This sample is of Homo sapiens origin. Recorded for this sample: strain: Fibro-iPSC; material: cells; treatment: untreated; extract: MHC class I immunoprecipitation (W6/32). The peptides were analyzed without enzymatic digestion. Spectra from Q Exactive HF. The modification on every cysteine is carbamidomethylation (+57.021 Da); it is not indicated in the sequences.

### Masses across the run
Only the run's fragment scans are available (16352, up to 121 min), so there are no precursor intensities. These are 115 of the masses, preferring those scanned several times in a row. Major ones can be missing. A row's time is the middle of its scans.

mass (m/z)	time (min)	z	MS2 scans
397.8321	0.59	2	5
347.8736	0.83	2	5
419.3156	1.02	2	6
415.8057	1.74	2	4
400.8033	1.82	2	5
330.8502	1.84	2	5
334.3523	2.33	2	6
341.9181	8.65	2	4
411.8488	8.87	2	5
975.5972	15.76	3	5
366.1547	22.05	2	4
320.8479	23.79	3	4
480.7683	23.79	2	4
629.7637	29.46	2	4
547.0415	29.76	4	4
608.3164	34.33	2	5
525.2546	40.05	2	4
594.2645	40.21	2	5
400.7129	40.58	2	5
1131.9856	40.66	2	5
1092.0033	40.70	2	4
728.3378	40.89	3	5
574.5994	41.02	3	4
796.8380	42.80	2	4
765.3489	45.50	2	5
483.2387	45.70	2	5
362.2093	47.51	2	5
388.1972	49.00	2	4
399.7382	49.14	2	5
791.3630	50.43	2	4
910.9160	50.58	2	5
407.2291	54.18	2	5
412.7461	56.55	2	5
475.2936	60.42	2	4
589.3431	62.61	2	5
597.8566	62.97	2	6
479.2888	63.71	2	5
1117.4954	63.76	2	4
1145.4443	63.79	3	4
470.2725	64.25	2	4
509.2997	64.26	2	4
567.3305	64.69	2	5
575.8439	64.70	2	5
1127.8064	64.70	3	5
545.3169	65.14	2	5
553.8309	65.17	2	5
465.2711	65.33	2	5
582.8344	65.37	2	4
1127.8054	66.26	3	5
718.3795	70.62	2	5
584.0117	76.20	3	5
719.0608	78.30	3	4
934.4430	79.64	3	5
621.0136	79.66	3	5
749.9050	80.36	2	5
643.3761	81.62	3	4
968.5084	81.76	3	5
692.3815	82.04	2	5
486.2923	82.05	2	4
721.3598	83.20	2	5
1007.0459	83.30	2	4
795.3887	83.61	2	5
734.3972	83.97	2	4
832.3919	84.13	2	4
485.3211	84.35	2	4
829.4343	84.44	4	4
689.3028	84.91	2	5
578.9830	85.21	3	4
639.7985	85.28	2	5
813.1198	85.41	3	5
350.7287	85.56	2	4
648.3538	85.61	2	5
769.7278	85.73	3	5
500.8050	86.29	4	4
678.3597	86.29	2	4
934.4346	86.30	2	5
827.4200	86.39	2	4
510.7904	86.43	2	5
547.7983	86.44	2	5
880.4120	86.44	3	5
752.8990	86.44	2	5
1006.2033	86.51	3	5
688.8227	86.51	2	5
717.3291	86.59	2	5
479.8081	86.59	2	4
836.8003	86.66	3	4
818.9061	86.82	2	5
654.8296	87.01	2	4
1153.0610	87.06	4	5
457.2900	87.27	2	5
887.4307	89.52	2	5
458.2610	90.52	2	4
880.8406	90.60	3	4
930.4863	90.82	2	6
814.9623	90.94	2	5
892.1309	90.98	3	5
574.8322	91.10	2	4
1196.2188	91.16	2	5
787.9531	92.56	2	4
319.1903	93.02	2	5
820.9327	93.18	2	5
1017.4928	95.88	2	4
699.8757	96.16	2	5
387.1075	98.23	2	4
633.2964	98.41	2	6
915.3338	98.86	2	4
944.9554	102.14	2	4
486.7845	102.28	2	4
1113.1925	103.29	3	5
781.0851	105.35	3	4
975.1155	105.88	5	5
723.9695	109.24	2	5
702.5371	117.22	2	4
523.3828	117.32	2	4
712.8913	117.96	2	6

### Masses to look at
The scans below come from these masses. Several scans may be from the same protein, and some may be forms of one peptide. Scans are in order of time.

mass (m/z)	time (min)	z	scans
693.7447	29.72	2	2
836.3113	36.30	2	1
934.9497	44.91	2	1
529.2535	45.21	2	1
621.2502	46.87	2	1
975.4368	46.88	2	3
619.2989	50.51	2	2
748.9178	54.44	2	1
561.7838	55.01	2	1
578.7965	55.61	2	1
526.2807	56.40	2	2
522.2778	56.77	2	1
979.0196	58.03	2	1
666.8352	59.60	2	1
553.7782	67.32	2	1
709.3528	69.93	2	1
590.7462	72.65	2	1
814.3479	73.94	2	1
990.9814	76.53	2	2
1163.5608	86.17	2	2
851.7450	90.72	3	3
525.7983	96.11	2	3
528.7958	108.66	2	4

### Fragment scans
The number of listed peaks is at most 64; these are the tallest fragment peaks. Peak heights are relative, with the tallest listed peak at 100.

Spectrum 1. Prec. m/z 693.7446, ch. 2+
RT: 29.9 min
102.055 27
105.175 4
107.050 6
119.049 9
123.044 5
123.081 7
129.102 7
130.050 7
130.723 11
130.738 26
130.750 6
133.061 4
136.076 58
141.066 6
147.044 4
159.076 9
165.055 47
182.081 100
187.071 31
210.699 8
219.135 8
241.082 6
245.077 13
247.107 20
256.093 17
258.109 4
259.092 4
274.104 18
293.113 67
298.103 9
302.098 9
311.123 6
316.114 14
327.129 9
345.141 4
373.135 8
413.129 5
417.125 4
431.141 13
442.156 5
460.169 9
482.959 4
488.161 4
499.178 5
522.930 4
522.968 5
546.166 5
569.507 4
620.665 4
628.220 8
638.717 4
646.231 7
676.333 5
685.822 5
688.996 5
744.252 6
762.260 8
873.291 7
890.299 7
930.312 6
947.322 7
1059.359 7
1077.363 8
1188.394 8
Assigned peaks: 182.081 is y_1 +Y, 311.123 is y_2 +E, 187.071 is b_2 +AD, 274.104 is b_3 +S, 345.141 is b_4 +A, 460.169 is b_5 +D, 646.231 is b_7 +GE, 890.299 is b_9 +DE, 947.322 is b_10 +G, 293.113 is y_2-H2O, 256.093 is b_3-H2O, 327.129 is b_4-H2O, 442.156 is b_5-H2O, 499.178 is b_6-H2O, 628.220 is b_7-H2O, 159.076 is a_2, 241.082 is internal EE-H2O, 245.077 is internal ED, 259.092 is internal EE, 298.103 is internal EGE-H2O, 302.098 is internal DGE, 316.114 is internal EGE, 373.135 is internal ADGE, 417.125 is internal DGED, 431.141 is internal GEDE, 102.055 is imm E, 136.076 is imm Y
Sequences that fit:
* ADSADGEDEGEEY - high, 99%

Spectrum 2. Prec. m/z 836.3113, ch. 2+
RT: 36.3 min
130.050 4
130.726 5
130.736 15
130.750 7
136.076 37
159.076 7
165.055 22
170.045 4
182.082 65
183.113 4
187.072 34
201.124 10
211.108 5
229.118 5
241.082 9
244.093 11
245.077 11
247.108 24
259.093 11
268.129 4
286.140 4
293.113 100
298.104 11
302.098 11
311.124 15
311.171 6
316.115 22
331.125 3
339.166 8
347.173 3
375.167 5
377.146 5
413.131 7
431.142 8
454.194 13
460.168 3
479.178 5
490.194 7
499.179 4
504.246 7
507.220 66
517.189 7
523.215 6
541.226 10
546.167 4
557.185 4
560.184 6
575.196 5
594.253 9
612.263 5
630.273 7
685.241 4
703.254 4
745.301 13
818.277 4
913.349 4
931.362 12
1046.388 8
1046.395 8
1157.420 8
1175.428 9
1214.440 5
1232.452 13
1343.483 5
Compared with scan 1, the neutral mass is about 285.13 Da heavier. Shared peaks include that scan's y_1 and y_2. Shifted by that mass: scan 1's b_4 to 630.273 (b_7 here), b_5 to 745.301 (b_8 here), b_7 to 931.362 (b_10 here), b_9 to 1175.428 (b_12 here), b_10 to 1232.452 (b_13 here).
Assigned peaks: 182.082 is y_1 +Y, 311.124 is y_2 +E, 229.118 is b_2 +EV, 286.140 is b_3 +G, 630.273 is b_7, 745.301 is b_8 +D, 931.362 is b_10 +GE, 1046.388 is b_11 +D, 1175.428 is b_12 +E, 1232.452 is b_13 +G, 293.113 is y_2-H2O, 479.178 is y_4-H2O, 211.108 is b_2-H2O, 268.129 is b_3-H2O, 339.166 is b_4-H2O, 454.194 is b_5-H2O, 541.226 is b_6-H2O, 612.263 is b_7-H2O, 913.349 is b_10-H2O, 1157.420 is b_12-H2O, 1214.440 is b_13-H2O, 1343.483 is b_14-H2O, 201.124 is a_2, 159.076 is internal SA, 187.072 is internal AD, 241.082 is internal EE-H2O, 244.093 is internal GAD, 245.077 is internal ED, 259.093 is internal EE, 298.104 is internal EGE-H2O, 302.098 is internal DGE, 316.115 is internal EGE, 331.125 is internal GADS, 431.142 is internal GEDE, 136.076 is imm Y
Sequences that fit:
* EVGADSADGEDEGEEY - high, 99%

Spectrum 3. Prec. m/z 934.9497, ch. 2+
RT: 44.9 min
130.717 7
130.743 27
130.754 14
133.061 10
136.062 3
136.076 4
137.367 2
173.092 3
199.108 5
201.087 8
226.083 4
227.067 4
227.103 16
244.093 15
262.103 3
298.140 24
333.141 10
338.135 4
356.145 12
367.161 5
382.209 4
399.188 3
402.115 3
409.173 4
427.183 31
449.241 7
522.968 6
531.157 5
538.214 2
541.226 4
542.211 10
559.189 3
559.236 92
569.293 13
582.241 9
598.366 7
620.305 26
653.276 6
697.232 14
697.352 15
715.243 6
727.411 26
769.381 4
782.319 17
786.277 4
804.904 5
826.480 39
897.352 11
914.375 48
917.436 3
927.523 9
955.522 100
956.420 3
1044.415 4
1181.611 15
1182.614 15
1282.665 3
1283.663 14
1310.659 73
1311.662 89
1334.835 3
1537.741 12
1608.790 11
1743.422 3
Assigned peaks: 133.061 is y_1 +N, 262.103 is y_2 +E, 333.141 is y_3 +A, 559.236 is y_5 +PE, 914.375 is y_8 +PEE, 598.366 is b_5, 727.411 is b_6 +E, 826.480 is b_7 +V, 955.522 is b_8 +E, 1181.611 is b_10 +PE, 1310.659 is b_11 +E, 244.093 is y_2-H2O, 541.226 is y_5-H2O, 542.211 is y_5-NH3, 897.352 is y_8-NH3, 927.523 is a_8, 1282.665 is a_11, 173.092 is internal EA-CO, 199.108 is internal EP-CO, 201.087 is internal EA, 227.103 is internal EP, 298.140 is internal PEA, 338.135 is internal EPE-H2O, 356.145 is internal EPE, 427.183 is internal EPEA, 582.241 is internal PEEPE, 653.276 is internal PEEPEA, 1182.614 is b_10 iso1, 1311.662 is b_11 iso1
Sequences that fit:
* ISRQLEVEPEEPEAEN - high, 99%

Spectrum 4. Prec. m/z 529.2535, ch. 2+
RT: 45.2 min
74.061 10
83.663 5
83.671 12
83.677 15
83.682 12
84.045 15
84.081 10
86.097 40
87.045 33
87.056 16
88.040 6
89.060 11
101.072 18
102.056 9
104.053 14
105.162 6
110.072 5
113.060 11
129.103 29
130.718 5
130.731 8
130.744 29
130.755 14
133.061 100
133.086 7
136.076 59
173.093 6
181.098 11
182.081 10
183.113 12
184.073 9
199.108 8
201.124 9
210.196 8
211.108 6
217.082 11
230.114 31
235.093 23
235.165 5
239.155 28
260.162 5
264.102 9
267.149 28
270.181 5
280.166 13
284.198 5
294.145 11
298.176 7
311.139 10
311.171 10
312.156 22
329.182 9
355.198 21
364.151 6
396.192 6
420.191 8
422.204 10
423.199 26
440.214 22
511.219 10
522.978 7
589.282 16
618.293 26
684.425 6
Assigned peaks: 133.061 is y_1 +N, 264.102 is y_2 +M, 420.191 is y_4 +VG, 618.293 is y_6 +PT, 211.108 is b_2 +(pyro)-QV, 312.156 is b_3 +T, 440.214 is b_4 +Q, 294.145 is b_3-H2O, 422.204 is b_4-H2O, 84.045 is a_1, 183.113 is a_2, 280.166 is internal PTV-H2O, 298.176 is internal PTV, 311.171 is internal VTQ-H2O, 329.182 is internal VTQ, 355.198 is internal PTVG, 74.061 is imm T, 87.056 is imm N, 101.072 is imm Q, 104.053 is imm M
Sequences that fit:
* (pyro)-QVTQPTVGMN - high, 99%

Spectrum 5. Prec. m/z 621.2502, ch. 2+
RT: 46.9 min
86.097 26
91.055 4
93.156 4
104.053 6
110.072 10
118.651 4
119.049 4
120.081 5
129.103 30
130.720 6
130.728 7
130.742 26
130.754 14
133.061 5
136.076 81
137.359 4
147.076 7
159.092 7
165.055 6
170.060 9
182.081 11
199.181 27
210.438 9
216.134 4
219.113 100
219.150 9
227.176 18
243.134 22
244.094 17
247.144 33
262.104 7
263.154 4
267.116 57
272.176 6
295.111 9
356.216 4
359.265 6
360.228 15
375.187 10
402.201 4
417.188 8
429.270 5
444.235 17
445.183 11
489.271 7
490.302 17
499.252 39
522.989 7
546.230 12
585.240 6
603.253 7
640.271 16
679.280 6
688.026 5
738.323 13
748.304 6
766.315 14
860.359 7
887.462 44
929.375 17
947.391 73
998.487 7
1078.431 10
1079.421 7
Assigned peaks: 182.081 is y_1 +Y, 640.271 is y_5, 860.359 is y_7 +GY, 947.391 is y_8 +S, 1078.431 is y_9 +M, 295.111 is b_2 +YM, 929.375 is y_8-H2O, 267.116 is a_2, 445.183 is internal SGYH, 104.053 is imm M, 110.072 is imm H, 136.076 is imm Y
Sequences that fit:
* YMSGYHTGYY - high, 99%

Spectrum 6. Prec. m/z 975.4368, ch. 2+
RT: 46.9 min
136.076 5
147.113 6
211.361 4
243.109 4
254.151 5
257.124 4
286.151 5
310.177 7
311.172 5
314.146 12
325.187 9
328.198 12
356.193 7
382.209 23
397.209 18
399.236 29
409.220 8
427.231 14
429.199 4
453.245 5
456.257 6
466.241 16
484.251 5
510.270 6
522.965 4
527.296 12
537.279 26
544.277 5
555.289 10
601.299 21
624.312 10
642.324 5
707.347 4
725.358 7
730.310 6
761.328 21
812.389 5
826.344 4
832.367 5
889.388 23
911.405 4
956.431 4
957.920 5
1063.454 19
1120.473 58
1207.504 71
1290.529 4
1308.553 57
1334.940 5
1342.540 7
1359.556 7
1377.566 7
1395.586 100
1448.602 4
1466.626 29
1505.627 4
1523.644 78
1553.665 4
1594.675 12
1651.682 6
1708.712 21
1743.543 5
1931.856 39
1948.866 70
Assigned peaks: 147.113 is y_1 +K, 310.177 is y_2 +Y, 397.209 is y_3 +S, 544.277 is y_4 +F, 601.299 is y_5 +G, 761.328 is y_6 +C, 832.367 is y_7 +A, 889.388 is y_8 +G, 1063.454 is y_10 +SS, 1120.473 is y_11 +G, 1207.504 is y_12 +S, 1308.553 is y_13 +T, 1395.586 is y_14 +S, 1466.626 is y_15 +A, 1523.644 is y_16 +G, 1594.675 is y_17 +A, 1708.712 is y_19 +GG, 911.405 is y_20++ +L, 356.193 is b_5, 427.231 is b_6 +A, 484.251 is b_7 +G, 555.289 is b_8 +A, 642.324 is b_9 +S, 1553.665 is b_19, 1377.566 is y_14-H2O, 1448.602 is y_15-H2O, 1505.627 is y_16-H2O, 409.220 is b_6-H2O, 466.241 is b_7-H2O, 537.279 is b_8-H2O, 624.312 is b_9-H2O, 725.358 is b_10-H2O, 812.389 is b_11-H2O, 328.198 is a_5, 399.236 is a_6, 456.257 is a_7, 527.296 is a_8, 243.109 is internal GGAG, 257.124 is internal GAGA, 136.076 is imm Y
Sequences that fit:
* AGLGGAGASTSGSSGACGFSYK - high, 99%

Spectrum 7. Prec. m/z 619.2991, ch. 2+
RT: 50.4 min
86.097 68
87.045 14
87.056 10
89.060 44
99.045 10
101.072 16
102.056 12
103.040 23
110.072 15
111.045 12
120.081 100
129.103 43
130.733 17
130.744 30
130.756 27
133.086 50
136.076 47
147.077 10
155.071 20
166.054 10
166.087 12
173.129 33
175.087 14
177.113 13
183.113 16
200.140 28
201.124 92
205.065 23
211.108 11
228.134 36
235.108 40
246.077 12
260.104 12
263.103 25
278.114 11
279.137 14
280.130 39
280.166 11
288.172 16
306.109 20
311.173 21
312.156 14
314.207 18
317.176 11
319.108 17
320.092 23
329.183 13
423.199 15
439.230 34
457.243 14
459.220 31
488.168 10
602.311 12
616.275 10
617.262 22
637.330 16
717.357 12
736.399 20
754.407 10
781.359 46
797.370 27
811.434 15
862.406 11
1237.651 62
Assigned peaks: 166.087 is y_1 +F, 280.130 is y_2 +N, 781.359 is y_7, 228.134 is b_2 +QV, 329.183 is b_3 +T, 457.243 is b_4 +Q, 754.407 is b_7 +PTV, 811.434 is b_8 +G, 263.103 is y_2-NH3, 717.357 is y_7-CH4SO, 211.108 is b_2-NH3, 311.173 is b_3-H2O, 312.156 is b_3-NH3, 439.230 is b_4-H2O, 637.330 is b_6-H2O, 736.399 is b_7-H2O, 101.072 is a_1, 200.140 is a_2, 319.108 is internal GM(ox)N, 616.275 is internal PTVGM(ox)N, 87.056 is imm N, 120.081 is imm F
Sequences that fit:
* QVTQPTVGM(ox)NF - high, 99%

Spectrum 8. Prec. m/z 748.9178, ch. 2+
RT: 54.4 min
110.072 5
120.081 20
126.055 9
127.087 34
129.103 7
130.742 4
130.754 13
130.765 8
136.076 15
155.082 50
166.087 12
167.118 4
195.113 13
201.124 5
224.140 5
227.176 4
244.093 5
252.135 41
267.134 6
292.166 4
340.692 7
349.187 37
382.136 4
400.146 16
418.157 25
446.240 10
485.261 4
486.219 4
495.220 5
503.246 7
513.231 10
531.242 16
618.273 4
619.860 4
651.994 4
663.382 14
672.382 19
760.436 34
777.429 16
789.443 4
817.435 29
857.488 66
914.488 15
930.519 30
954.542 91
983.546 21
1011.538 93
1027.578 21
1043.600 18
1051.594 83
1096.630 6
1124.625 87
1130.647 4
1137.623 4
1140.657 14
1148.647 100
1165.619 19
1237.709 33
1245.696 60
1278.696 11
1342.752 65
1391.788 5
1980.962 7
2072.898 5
Assigned peaks: 663.382 is y_6, 760.436 is y_7 +P, 857.488 is y_8 +P, 954.542 is y_9 +P, 1051.594 is y_10 +P, 1148.647 is y_11 +P, 1245.696 is y_12 +P, 1342.752 is y_13 +P, 155.082 is b_2 +GP, 252.135 is b_3 +P, 349.187 is b_4 +P, 446.240 is b_5 +P, 1165.619 is b_12, 1278.696 is b_13 +L, 1391.788 is b_14 +L, 201.124 is y_2-H2O, 1130.647 is y_11-H2O, 127.087 is a_2, 224.140 is a_3, 1137.623 is a_12, 167.118 is internal PP-CO, 195.113 is internal PP, 227.176 is internal LL, 292.166 is internal PPP, 110.072 is imm H
Sequences that fit:
* GPPPPPPPPPPHLLS - high, 99%

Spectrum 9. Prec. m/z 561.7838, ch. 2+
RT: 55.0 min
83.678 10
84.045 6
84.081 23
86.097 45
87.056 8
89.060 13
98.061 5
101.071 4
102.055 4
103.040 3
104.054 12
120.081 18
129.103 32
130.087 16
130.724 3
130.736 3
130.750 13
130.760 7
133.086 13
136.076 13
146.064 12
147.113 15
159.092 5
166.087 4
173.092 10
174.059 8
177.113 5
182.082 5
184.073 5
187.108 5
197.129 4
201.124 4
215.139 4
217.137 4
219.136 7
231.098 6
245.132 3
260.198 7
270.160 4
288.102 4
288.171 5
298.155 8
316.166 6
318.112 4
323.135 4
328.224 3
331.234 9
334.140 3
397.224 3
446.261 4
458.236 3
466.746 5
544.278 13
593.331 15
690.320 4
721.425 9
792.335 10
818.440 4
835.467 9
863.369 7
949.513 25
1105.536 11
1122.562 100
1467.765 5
Assigned peaks: 147.113 is y_1 +K, 260.198 is y_2 +L, 331.234 is y_3 +A, 446.261 is y_4 +D, 593.331 is y_5 +F, 721.425 is y_6 +K, 835.467 is y_7 +N, 949.513 is y_8 +N, 174.059 is b_1 +(ac)-M, 288.102 is b_2 +N, 792.335 is b_6, 863.369 is b_7 +A, 129.103 is y_1-H2O, 130.087 is y_1-NH3, 818.440 is y_7-NH3, 466.746 is y_8-NH3++, 146.064 is a_1, 1122.562 is p, 334.140 is internal FDA, 84.081 is imm K-NH3, 86.097 is imm L/I, 87.056 is imm N, 104.054 is imm M, 120.081 is imm F
Sequences that fit:
* (ac)-MNNKFDALK - high, 99%

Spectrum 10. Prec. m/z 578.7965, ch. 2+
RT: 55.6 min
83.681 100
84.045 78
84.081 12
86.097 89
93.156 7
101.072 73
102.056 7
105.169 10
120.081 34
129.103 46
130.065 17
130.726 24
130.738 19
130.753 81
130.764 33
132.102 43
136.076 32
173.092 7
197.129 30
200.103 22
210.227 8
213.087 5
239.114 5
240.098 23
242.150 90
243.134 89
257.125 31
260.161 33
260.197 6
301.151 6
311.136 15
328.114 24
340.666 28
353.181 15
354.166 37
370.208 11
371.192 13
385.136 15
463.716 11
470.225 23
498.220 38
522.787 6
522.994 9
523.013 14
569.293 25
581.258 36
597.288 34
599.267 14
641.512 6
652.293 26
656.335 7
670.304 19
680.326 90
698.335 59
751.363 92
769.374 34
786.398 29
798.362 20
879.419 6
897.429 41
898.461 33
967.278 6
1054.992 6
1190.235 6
Assigned peaks: 132.102 is y_1 +L, 260.161 is y_2 +Q, 197.129 is b_2 +VP, 597.288 is b_6, 698.335 is b_7 +T, 769.374 is b_8 +A, 897.429 is b_9 +Q, 242.150 is y_2-H2O, 243.134 is y_2-NH3, 370.208 is y_3-H2O, 371.192 is y_3-NH3, 680.326 is b_7-H2O, 751.363 is b_8-H2O, 879.419 is b_9-H2O, 569.293 is a_6, 301.151 is internal TAQ, 328.114 is internal PDD, 385.136 is internal PDDG, 498.220 is internal PDDGL, 599.267 is internal PDDGLT, 84.045 is imm Q-NH3, 86.097 is imm L/I, 101.072 is imm Q
Sequences that fit:
* VPDDGLTAQQL - high, 99%

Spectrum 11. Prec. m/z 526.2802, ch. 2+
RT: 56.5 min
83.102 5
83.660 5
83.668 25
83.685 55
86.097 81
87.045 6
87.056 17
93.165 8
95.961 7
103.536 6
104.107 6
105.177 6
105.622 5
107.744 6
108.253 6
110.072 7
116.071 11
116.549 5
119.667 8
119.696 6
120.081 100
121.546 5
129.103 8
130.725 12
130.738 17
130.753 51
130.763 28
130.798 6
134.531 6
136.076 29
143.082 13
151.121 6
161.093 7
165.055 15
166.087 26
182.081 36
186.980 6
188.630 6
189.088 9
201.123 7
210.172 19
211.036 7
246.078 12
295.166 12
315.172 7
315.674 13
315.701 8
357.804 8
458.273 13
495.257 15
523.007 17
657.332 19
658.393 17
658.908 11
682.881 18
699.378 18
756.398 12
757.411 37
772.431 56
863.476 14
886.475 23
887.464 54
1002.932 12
Assigned peaks: 166.087 is y_1 +F, 863.476 is y_7, 189.088 is b_2 +ST, 458.273 is b_4 +LR, 658.393 is b_6 +SL, 772.431 is b_7 +N, 886.475 is b_8 +N, 161.093 is a_2, 86.097 is imm L/I, 87.056 is imm N, 120.081 is imm F
Sequences that fit:
* STLRSLNNF - high, 98%

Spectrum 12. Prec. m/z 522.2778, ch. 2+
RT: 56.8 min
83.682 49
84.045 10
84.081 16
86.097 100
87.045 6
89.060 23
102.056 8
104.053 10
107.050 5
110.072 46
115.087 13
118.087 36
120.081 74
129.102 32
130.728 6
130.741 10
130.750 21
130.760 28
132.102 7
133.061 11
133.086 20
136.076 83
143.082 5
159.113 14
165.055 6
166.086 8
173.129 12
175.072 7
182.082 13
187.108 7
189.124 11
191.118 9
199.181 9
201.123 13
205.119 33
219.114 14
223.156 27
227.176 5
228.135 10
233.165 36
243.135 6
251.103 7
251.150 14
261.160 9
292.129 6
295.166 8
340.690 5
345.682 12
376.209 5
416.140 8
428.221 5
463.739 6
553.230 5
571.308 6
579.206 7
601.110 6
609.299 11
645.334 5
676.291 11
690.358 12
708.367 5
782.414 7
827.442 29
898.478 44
Assigned peaks: 118.087 is y_1 +V, 189.124 is y_2 +A, 251.150 is b_2 +HI, 609.299 is b_5 +DDK, 708.367 is b_6 +V, 428.221 is b_7++ +F, 463.739 is b_8++ +A, 690.358 is b_6-H2O, 345.682 is b_6-H2O++, 223.156 is a_2, 84.081 is imm K-NH3, 86.097 is imm L/I, 110.072 is imm H, 120.081 is imm F
Sequences that fit:
* HIDDKVFAV - fairly high, 95%

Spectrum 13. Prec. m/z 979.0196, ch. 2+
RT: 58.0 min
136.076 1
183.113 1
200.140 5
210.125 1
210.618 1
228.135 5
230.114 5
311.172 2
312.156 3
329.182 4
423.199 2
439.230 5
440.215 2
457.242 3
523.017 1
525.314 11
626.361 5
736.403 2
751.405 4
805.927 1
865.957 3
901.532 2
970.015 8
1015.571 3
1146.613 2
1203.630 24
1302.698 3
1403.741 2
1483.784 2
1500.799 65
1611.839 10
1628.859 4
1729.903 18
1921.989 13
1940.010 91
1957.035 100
Against scan 7, this peptide measures about 719.44 Da heavier. Recurring here: that scan's b_2, b_3 and b_4. Moved by the same mass: scan 7's y_7 to 1500.799 (y_14 here).
Assigned peaks: 525.314 is y_5, 626.361 is y_6 +T, 901.532 is y_8 +FK, 1015.571 is y_9 +N, 1146.613 is y_10 +M, 1203.630 is y_11 +G, 1302.698 is y_12 +V, 1403.741 is y_13 +T, 1500.799 is y_14 +P, 1628.859 is y_15 +Q, 1729.903 is y_16 +T, 228.135 is b_2 +QV, 329.182 is b_3 +T, 457.242 is b_4 +Q, 1483.784 is y_14-NH3, 1611.839 is y_15-NH3, 805.927 is y_15-H2O++, 210.125 is b_2-H2O, 311.172 is b_3-H2O, 312.156 is b_3-NH3, 439.230 is b_4-H2O, 440.215 is b_4-NH3, 736.403 is b_7-H2O, 200.140 is a_2, 970.015 is p-H2O++, 1957.035 is p, 230.114 is internal TQ
Sequences that fit:
* QVTQPTVGMNFKTPRGPV - high, 99%

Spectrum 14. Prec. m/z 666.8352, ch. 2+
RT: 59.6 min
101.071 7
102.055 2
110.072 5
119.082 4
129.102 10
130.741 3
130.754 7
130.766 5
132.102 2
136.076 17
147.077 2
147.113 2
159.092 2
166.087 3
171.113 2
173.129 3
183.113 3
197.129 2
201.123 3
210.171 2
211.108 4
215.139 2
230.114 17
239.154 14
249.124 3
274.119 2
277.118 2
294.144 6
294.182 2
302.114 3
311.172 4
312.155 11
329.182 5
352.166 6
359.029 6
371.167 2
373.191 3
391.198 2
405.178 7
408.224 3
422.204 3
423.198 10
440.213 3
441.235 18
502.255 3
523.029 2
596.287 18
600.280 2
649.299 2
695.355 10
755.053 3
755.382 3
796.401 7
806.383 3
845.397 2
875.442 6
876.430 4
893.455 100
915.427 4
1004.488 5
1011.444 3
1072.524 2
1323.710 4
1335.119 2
Relative to scan 4, this peptide measures about 275.16 Da heavier. The peaks in common include that scan's b_2, b_3 and b_4. Moved by the same mass: scan 4's y_1 to 408.224 (y_3 here), y_4 to 695.355 (y_6 here), y_6 to 893.455 (y_8 here).
Assigned peaks: 147.113 is y_1 +K, 294.182 is y_2 +F, 408.224 is y_3 +N, 596.287 is y_5 +GM, 695.355 is y_6 +V, 796.401 is y_7 +T, 893.455 is y_8 +P, 211.108 is b_2 +(pyro)-QV, 312.155 is b_3 +T, 440.213 is b_4 +Q, 129.102 is y_1-H2O, 391.198 is y_3-NH3, 875.442 is y_8-H2O, 876.430 is y_8-NH3, 1004.488 is y_9-NH3, 502.255 is y_9-H2O++, 294.144 is b_3-H2O, 422.204 is b_4-H2O, 183.113 is a_2, 173.129 is internal VT-CO, 201.123 is internal VT, 230.114 is internal TQ, 311.172 is internal VTQ-H2O, 329.182 is internal VTQ, 600.280 is internal PTVGMN, 101.071 is imm Q
Sequences that fit:
* (pyro)-QVTQPTVGMNFK - high, 99%

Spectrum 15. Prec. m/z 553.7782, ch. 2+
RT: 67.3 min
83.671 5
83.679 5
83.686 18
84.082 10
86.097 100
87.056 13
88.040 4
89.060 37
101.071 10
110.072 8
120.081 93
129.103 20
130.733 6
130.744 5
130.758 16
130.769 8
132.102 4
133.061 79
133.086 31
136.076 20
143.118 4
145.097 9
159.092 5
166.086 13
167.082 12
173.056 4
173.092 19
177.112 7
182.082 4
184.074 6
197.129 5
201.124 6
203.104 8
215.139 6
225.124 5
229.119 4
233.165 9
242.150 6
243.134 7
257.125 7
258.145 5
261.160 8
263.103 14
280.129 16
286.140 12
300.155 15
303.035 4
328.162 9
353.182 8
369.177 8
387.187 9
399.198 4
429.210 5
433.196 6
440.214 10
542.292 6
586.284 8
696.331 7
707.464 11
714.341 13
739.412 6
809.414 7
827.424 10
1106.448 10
Assigned peaks: 133.061 is y_1 +N, 280.129 is y_2 +F, 173.056 is b_2 +DG, 286.140 is b_3 +L, 387.187 is b_4 +T, 586.284 is b_6 +AQ, 714.341 is b_7 +Q, 827.424 is b_8 +L, 263.103 is y_2-NH3, 369.177 is b_4-H2O, 440.214 is b_5-H2O, 696.331 is b_7-H2O, 809.414 is b_8-H2O, 88.040 is a_1, 258.145 is a_3, 145.097 is internal TA-CO, 173.092 is internal TA, 197.129 is internal LT-H2O, 215.139 is internal LT, 233.165 is internal LF-CO, 242.150 is internal QL, 257.125 is internal QQ, 261.160 is internal LF, 328.162 is internal AQQ, 429.210 is internal TAQQ, 86.097 is imm L/I, 87.056 is imm N, 101.071 is imm Q, 120.081 is imm F
Sequences that fit:
* DGLTAQQLFN - high, 99%

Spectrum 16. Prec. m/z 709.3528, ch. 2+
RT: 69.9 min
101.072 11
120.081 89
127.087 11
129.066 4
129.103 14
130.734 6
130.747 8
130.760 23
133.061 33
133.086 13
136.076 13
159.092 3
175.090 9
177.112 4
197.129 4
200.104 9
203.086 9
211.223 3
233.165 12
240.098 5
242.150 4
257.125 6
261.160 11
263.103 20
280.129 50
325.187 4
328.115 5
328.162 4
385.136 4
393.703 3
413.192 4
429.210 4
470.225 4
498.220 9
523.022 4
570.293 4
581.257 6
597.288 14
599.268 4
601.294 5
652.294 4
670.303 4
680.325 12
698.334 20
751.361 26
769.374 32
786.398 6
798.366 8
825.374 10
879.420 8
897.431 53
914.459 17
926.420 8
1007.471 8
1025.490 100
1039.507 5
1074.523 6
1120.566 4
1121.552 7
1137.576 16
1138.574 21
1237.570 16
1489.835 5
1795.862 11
Against scan 10, the neutral mass is about 261.11 Da heavier. Shared peaks include scan 10's b_2, b_6, b_7, b_8 and b_9.
Assigned peaks: 133.061 is y_1 +N, 280.129 is y_2 +F, 197.129 is b_2 +VP, 597.288 is b_6, 698.334 is b_7 +T, 769.374 is b_8 +A, 897.431 is b_9 +Q, 1025.490 is b_10 +Q, 1138.574 is b_11 +L, 263.103 is y_2-NH3, 680.325 is b_7-H2O, 751.361 is b_8-H2O, 879.420 is b_9-H2O, 1007.471 is b_10-H2O, 1120.566 is b_11-H2O, 1121.552 is b_11-NH3, 200.104 is internal AQ, 233.165 is internal LF-CO, 242.150 is internal QL, 257.125 is internal QQ, 261.160 is internal LF, 328.115 is internal PDD, 328.162 is internal AQQ, 385.136 is internal PDDG, 429.210 is internal TAQQ, 498.220 is internal PDDGL, 599.268 is internal PDDGLT, 101.072 is imm Q, 120.081 is imm F
Sequences that fit:
* VPDDGLTAQQLFN - high, 98%

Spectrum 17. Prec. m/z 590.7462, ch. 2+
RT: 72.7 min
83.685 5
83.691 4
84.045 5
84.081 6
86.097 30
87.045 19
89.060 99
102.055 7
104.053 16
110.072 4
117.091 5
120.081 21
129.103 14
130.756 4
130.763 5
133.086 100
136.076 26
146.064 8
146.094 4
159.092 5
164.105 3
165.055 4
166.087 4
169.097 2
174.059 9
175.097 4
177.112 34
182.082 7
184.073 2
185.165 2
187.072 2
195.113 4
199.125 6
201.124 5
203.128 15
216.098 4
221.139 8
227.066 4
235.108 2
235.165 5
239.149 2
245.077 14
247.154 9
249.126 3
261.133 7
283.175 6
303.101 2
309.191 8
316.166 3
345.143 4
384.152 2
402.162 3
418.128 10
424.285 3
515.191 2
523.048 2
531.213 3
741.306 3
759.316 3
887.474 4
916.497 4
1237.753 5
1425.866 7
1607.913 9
Assigned peaks: 249.126 is y_2 +MV, 174.059 is b_1 +(ac)-M, 303.101 is b_2 +E, 418.128 is b_3 +D, 531.213 is b_4 +L, 146.064 is a_1, 84.045 is imm E-H2O, 86.097 is imm L/I, 102.055 is imm E, 104.053 is imm M
Sequences that fit:
* (ac)-MEDLGENTMV - fairly high, 90%

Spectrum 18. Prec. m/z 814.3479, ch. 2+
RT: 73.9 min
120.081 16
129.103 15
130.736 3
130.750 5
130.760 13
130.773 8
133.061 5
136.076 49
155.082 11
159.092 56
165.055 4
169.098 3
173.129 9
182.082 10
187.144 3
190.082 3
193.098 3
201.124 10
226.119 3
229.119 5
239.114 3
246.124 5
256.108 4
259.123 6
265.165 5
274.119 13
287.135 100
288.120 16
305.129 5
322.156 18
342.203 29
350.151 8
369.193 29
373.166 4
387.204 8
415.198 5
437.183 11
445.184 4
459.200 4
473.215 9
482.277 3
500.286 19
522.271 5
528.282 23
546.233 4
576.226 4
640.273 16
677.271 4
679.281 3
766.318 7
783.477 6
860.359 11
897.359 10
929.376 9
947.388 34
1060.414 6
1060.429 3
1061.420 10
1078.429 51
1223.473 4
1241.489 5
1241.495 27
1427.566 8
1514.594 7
Against scan 5, the neutral mass is about 386.20 Da heavier. Shared peaks include that scan's y_1, y_5, y_7, y_8 and y_9.
Assigned peaks: 182.082 is y_1 +Y, 640.273 is y_5, 860.359 is y_7 +GY, 947.388 is y_8 +S, 1078.429 is y_9 +M, 1241.495 is y_10 +Y, 1427.566 is y_11 +W, 1514.594 is y_12 +S, 201.124 is b_2 +IS, 387.204 is b_3 +W, 929.376 is y_8-H2O, 1060.414 is y_9-H2O, 1223.473 is y_10-H2O, 369.193 is b_3-H2O, 173.129 is a_2, 239.114 is internal HT, 246.124 is internal SW-CO, 256.108 is internal SW-H2O, 274.119 is internal SW, 322.156 is internal WY-CO, 350.151 is internal WY, 437.183 is internal SWY, 445.184 is internal SGYH, 459.200 is internal GYHT, 136.076 is imm Y, 159.092 is imm W
Sequences that fit:
* ISWYMSGYHTGYY - high, 99%

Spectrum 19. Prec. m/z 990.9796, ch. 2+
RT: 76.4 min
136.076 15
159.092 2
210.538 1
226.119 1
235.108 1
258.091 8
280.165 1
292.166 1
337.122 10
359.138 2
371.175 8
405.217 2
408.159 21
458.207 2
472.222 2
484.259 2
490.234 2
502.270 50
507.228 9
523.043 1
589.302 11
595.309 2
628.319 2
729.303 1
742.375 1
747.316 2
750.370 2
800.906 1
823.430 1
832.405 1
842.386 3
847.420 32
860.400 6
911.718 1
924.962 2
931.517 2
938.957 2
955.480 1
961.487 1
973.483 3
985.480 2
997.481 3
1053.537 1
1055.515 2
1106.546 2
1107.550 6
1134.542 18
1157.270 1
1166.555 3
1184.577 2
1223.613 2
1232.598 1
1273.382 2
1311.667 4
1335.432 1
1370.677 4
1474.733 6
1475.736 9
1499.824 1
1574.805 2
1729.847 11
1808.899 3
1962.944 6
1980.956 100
Assigned peaks: 750.370 is y_7, 847.420 is y_8 +P, 1055.515 is y_10 +AH, 1311.667 is y_12 +KQ, 1474.733 is y_13 +Y, 337.122 is b_2 +(ac)-MY, 408.159 is b_3 +A, 507.228 is b_4 +V, 997.481 is b_8, 1134.542 is b_9 +H, 235.108 is y_2-H2O, 1166.555 is y_11-NH3, 1106.546 is a_9, 1980.956 is p, 595.309 is internal PPTGLE, 136.076 is imm Y, 1475.736 is y_13 iso1
Sequences that fit:
* (ac)-MYAVYKQAHPPTGLEFS - high, 99%

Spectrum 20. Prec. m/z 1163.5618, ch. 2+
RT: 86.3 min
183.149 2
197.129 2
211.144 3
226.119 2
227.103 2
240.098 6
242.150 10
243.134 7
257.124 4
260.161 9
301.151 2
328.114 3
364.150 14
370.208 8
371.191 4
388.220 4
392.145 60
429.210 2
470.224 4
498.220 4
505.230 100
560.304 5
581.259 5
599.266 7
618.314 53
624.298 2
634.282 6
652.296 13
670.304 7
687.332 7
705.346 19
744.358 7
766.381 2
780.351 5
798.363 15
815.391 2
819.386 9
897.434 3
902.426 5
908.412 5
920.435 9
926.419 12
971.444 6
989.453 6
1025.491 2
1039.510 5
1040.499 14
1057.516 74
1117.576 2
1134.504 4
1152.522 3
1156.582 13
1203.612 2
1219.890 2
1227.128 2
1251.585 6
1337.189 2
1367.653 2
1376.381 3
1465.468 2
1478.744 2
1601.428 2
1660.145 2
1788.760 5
Assigned peaks: 260.161 is y_2 +QL, 388.220 is y_3 +Q, 560.304 is y_5 +TA, 1057.516 is y_10, 1156.582 is y_11 +V, 392.145 is b_3 +(ac)-ADY, 505.230 is b_4 +L, 618.314 is b_5 +I, 705.346 is b_6 +S, 819.386 is b_8 +GG, 920.435 is b_9 +T, 242.150 is y_2-H2O, 243.134 is y_2-NH3, 370.208 is y_3-H2O, 371.191 is y_3-NH3, 1039.510 is y_10-H2O, 1040.499 is y_10-NH3, 687.332 is b_6-H2O, 744.358 is b_7-H2O, 902.426 is b_9-H2O, 989.453 is b_10-H2O, 1152.522 is b_11-H2O, 1251.585 is b_12-H2O, 364.150 is a_3, 197.129 is internal VP, 257.124 is internal QQ, 301.151 is internal TAQ, 328.114 is internal PDD, 429.210 is internal TAQQ, 498.220 is internal PDDGL, 599.266 is internal PDDGLT
Sequences that fit:
* (ac)-ADYLISGGTSYVPDDGLTAQQL - high, 99%

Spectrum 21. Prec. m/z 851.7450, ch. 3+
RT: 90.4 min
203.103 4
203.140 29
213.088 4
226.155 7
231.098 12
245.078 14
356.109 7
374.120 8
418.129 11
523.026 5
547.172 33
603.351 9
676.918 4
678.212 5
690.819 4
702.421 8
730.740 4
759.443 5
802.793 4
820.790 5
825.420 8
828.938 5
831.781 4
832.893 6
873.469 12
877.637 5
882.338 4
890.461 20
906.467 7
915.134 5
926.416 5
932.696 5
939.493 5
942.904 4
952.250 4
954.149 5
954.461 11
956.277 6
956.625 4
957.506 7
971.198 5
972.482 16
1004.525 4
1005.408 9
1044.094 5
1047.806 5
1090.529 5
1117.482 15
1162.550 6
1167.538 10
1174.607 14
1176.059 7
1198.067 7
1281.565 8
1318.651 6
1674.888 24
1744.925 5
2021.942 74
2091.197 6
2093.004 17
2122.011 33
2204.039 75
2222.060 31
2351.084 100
Assigned peaks: 203.140 is y_2 +AL, 890.461 is y_8, 1174.607 is y_11 +GNL, 418.129 is b_3 +(ac)-MED, 547.172 is b_4 +E, 678.212 is b_5 +M, 1117.482 is b_9, 2021.942 is b_17, 2222.060 is b_19 +VT, 2351.084 is b_20 +E, 1176.059 is b_20++, 2204.039 is b_19-H2O, 1167.538 is b_20-NH3++, 203.103 is internal TE-CO, 213.088 is internal TE-H2O, 226.155 is internal PK, 231.098 is internal TE, 245.078 is internal ED, 356.109 is internal EDE-H2O, 374.120 is internal EDE, 603.351 is internal PKTLY, 702.421 is internal PKTLYV
Sequences that fit:
* (ac)-MEDEMPKTLYVGNLSRDVTEAL - fairly high, 90%

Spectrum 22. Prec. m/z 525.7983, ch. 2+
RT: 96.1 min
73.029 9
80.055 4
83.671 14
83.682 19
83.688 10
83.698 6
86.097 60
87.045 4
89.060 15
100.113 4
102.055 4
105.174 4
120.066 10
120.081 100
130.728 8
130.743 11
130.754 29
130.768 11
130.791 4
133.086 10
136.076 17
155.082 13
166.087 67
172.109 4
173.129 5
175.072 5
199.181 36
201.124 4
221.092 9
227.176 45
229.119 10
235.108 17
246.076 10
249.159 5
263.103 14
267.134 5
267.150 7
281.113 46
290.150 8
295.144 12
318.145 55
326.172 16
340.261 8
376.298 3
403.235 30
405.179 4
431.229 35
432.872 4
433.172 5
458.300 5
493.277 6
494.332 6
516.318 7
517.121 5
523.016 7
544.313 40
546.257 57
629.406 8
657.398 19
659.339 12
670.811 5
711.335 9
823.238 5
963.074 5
Assigned peaks: 166.087 is y_1 +F, 281.113 is y_2 +D, 711.335 is y_6, 227.176 is b_2 +LI, 340.261 is b_3 +L, 494.332 is b_5 +PG, 657.398 is b_6 +Y, 263.103 is y_2-H2O, 199.181 is a_2, 629.406 is a_6, 155.082 is internal PG, 201.124 is internal ID-CO, 221.092 is internal GY, 229.119 is internal ID, 318.145 is internal PGY, 431.229 is internal LPGY, 546.257 is internal PGYID, 86.097 is imm L/I, 120.081 is imm F, 136.076 is imm Y
Sequences that fit:
* LILPGYIDF - high, 99%

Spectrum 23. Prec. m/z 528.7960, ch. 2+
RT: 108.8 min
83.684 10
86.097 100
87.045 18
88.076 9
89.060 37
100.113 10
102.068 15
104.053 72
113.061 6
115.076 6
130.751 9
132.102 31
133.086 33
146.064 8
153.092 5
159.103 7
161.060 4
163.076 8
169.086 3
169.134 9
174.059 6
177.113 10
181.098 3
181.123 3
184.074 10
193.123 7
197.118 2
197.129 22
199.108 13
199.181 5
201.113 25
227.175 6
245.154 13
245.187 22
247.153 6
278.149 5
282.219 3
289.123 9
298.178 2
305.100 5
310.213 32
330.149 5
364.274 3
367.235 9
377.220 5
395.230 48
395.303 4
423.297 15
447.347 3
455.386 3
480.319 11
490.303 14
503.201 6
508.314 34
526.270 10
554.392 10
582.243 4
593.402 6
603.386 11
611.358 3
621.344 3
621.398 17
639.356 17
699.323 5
Assigned peaks: 132.102 is y_1 +L, 245.187 is y_2 +L, 554.392 is y_5 +PVI, 174.059 is b_1 +(ac)-M, 305.100 is b_2 +M, 503.201 is b_4 +PT, 699.323 is b_6 +PV, 227.175 is y_2-H2O, 582.243 is b_5-H2O, 146.064 is a_1, 298.178 is internal TPV, 310.213 is internal PVI, 330.149 is internal MPT, 395.230 is internal PTPV, 423.297 is internal PVIL, 508.314 is internal PTPVI, 621.398 is internal PTPVIL, 86.097 is imm L/I, 104.053 is imm M
Sequences that fit:
* (ac)-MMPTPVILL - high, 99%

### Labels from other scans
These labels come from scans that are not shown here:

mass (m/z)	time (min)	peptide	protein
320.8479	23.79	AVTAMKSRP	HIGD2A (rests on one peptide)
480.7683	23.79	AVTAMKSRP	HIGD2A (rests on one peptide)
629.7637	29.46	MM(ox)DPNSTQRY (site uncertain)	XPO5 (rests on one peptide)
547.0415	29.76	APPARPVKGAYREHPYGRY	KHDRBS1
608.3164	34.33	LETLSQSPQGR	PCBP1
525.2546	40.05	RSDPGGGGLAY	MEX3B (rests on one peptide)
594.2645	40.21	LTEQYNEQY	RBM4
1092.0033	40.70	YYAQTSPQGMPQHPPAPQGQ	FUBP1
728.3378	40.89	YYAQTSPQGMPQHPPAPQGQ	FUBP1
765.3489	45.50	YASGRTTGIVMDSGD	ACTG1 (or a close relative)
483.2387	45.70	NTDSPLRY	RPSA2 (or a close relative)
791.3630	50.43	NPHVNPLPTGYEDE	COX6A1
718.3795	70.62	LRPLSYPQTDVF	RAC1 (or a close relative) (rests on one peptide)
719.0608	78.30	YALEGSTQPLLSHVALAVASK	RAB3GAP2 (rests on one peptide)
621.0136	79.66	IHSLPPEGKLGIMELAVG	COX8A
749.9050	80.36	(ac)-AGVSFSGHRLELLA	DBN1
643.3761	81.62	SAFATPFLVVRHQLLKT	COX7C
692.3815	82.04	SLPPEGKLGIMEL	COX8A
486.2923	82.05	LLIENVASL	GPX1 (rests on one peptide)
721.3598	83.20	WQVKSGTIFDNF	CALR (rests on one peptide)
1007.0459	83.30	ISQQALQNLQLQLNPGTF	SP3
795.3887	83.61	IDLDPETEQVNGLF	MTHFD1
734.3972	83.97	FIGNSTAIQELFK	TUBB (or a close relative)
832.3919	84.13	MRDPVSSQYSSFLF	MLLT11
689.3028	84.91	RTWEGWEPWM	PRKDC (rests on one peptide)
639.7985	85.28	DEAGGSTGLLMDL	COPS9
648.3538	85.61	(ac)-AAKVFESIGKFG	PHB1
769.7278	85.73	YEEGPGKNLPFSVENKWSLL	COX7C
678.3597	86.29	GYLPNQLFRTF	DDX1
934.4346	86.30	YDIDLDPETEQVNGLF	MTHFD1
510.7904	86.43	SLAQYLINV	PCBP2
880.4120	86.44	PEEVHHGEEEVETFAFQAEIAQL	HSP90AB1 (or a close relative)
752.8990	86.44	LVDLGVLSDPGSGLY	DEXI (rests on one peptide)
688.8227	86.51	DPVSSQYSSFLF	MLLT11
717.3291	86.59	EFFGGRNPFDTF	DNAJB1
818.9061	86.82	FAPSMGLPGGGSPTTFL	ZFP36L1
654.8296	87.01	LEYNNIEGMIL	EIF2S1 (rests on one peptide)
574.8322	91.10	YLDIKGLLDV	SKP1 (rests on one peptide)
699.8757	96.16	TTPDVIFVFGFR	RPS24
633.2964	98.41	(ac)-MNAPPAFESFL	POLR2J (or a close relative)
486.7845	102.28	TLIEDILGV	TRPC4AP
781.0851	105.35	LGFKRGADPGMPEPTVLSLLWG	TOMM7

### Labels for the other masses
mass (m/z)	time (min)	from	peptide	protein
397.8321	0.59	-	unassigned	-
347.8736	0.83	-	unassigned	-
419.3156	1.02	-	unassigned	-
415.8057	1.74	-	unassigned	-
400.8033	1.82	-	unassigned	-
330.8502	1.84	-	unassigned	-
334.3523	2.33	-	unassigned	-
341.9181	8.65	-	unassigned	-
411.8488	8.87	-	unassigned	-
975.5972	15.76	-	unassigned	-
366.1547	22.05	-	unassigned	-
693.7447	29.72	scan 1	ADSADGEDEGEEY	TUBA1C
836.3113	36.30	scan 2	EVGADSADGEDEGEEY	TUBA1C
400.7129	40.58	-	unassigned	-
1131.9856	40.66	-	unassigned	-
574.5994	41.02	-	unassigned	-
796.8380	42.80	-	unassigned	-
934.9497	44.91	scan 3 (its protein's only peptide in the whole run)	ISRQLEVEPEEPEAEN	LONP1 (rests on one peptide)
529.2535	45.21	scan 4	(pyro)-QVTQPTVGMN	RPS17
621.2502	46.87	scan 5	YMSGYHTGYY	SMN1
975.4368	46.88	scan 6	AGLGGAGASTSGSSGACGFSYK	MAGED2
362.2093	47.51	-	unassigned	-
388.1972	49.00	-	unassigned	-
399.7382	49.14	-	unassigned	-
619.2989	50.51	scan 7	QVTQPTVGM(ox)NF	RPS17
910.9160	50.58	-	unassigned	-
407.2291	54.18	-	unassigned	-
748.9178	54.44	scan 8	GPPPPPPPPPPHLLS	SMN1
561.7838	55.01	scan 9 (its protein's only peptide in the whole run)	(ac)-MNNKFDALK	EIF4E2 (rests on one peptide)
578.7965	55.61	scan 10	VPDDGLTAQQL	IMPDH2
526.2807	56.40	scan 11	STLRSLNNF	MAD1L1
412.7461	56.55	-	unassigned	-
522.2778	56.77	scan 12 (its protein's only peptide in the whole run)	HIDDKVFAV	NSUN7 (rests on one peptide)
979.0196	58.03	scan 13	QVTQPTVGMNFKTPRGPV	RPS17
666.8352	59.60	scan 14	(pyro)-QVTQPTVGMNFK	RPS17
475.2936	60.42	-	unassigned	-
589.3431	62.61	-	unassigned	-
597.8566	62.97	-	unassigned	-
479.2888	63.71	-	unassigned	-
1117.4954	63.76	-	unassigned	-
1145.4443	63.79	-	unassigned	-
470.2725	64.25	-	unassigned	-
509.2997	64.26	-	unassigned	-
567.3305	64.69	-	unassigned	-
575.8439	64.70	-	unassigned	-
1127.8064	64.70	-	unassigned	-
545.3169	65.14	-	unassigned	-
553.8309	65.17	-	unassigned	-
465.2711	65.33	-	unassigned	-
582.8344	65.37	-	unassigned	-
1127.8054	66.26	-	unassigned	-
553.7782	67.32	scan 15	DGLTAQQLFN	IMPDH2
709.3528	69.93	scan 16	VPDDGLTAQQLFN	IMPDH2
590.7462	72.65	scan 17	(ac)-MEDLGENTMV	MAD1L1
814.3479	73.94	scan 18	ISWYMSGYHTGYY	SMN1
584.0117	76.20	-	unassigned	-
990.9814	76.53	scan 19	(ac)-MYAVYKQAHPPTGLEFS	CPSF1
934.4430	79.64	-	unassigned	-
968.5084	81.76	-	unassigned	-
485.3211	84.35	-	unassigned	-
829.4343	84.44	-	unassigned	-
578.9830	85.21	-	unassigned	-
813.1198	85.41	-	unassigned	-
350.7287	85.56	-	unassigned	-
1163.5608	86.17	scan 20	(ac)-ADYLISGGTSYVPDDGLTAQQL	IMPDH2
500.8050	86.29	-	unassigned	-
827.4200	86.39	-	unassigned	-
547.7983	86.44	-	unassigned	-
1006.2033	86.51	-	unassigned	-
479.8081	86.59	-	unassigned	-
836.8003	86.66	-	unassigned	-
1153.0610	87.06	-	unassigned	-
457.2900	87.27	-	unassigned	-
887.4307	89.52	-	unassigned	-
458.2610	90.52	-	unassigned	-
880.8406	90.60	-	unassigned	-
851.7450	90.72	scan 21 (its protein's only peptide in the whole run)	(ac)-MEDEMPKTLYVGNLSRDVTEAL	TIA1 (rests on one peptide)
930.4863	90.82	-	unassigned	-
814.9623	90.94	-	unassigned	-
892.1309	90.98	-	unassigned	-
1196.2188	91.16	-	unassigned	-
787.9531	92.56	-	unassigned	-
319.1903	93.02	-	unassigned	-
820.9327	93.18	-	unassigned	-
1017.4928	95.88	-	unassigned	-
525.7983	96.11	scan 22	LILPGYIDF	IMPDH2
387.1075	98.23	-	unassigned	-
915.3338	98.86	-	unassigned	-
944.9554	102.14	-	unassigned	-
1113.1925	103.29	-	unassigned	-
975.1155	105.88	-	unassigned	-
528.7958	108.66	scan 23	(ac)-MMPTPVILL	CCT7
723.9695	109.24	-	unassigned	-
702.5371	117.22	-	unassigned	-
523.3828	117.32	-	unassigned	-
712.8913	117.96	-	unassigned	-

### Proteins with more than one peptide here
- Scans 1 and 2: 2 peptides of Tubulin alpha-1C chain (TUBA1C, Q9BQE3). These scans cover residues 434-449 of its 449 residues.
- Scans 4, 7, 13 and 14: 4 peptides of Small ribosomal subunit protein eS17 (RPS17, P08708). These scans cover residues 118-135 of its 135 residues.
- Scans 5, 8 and 18: 3 peptides of Survival motor neuron protein (SMN1, Q16637). These scans cover residues 216-230 and 265-277 of its 294 residues.
- Scans 10, 15, 16, 20 and 22: 5 peptides of Inosine-5'-monophosphate dehydrogenase 2 (IMPDH2, P12268). These scans cover residues 2-25 and 36-44 of its 514 residues.
- Scans 11 and 17: 2 peptides of Mitotic spindle assembly checkpoint protein MAD1 (MAD1L1, Q9Y6D9). These scans cover residues 1-10 and 12-20 of its 718 residues.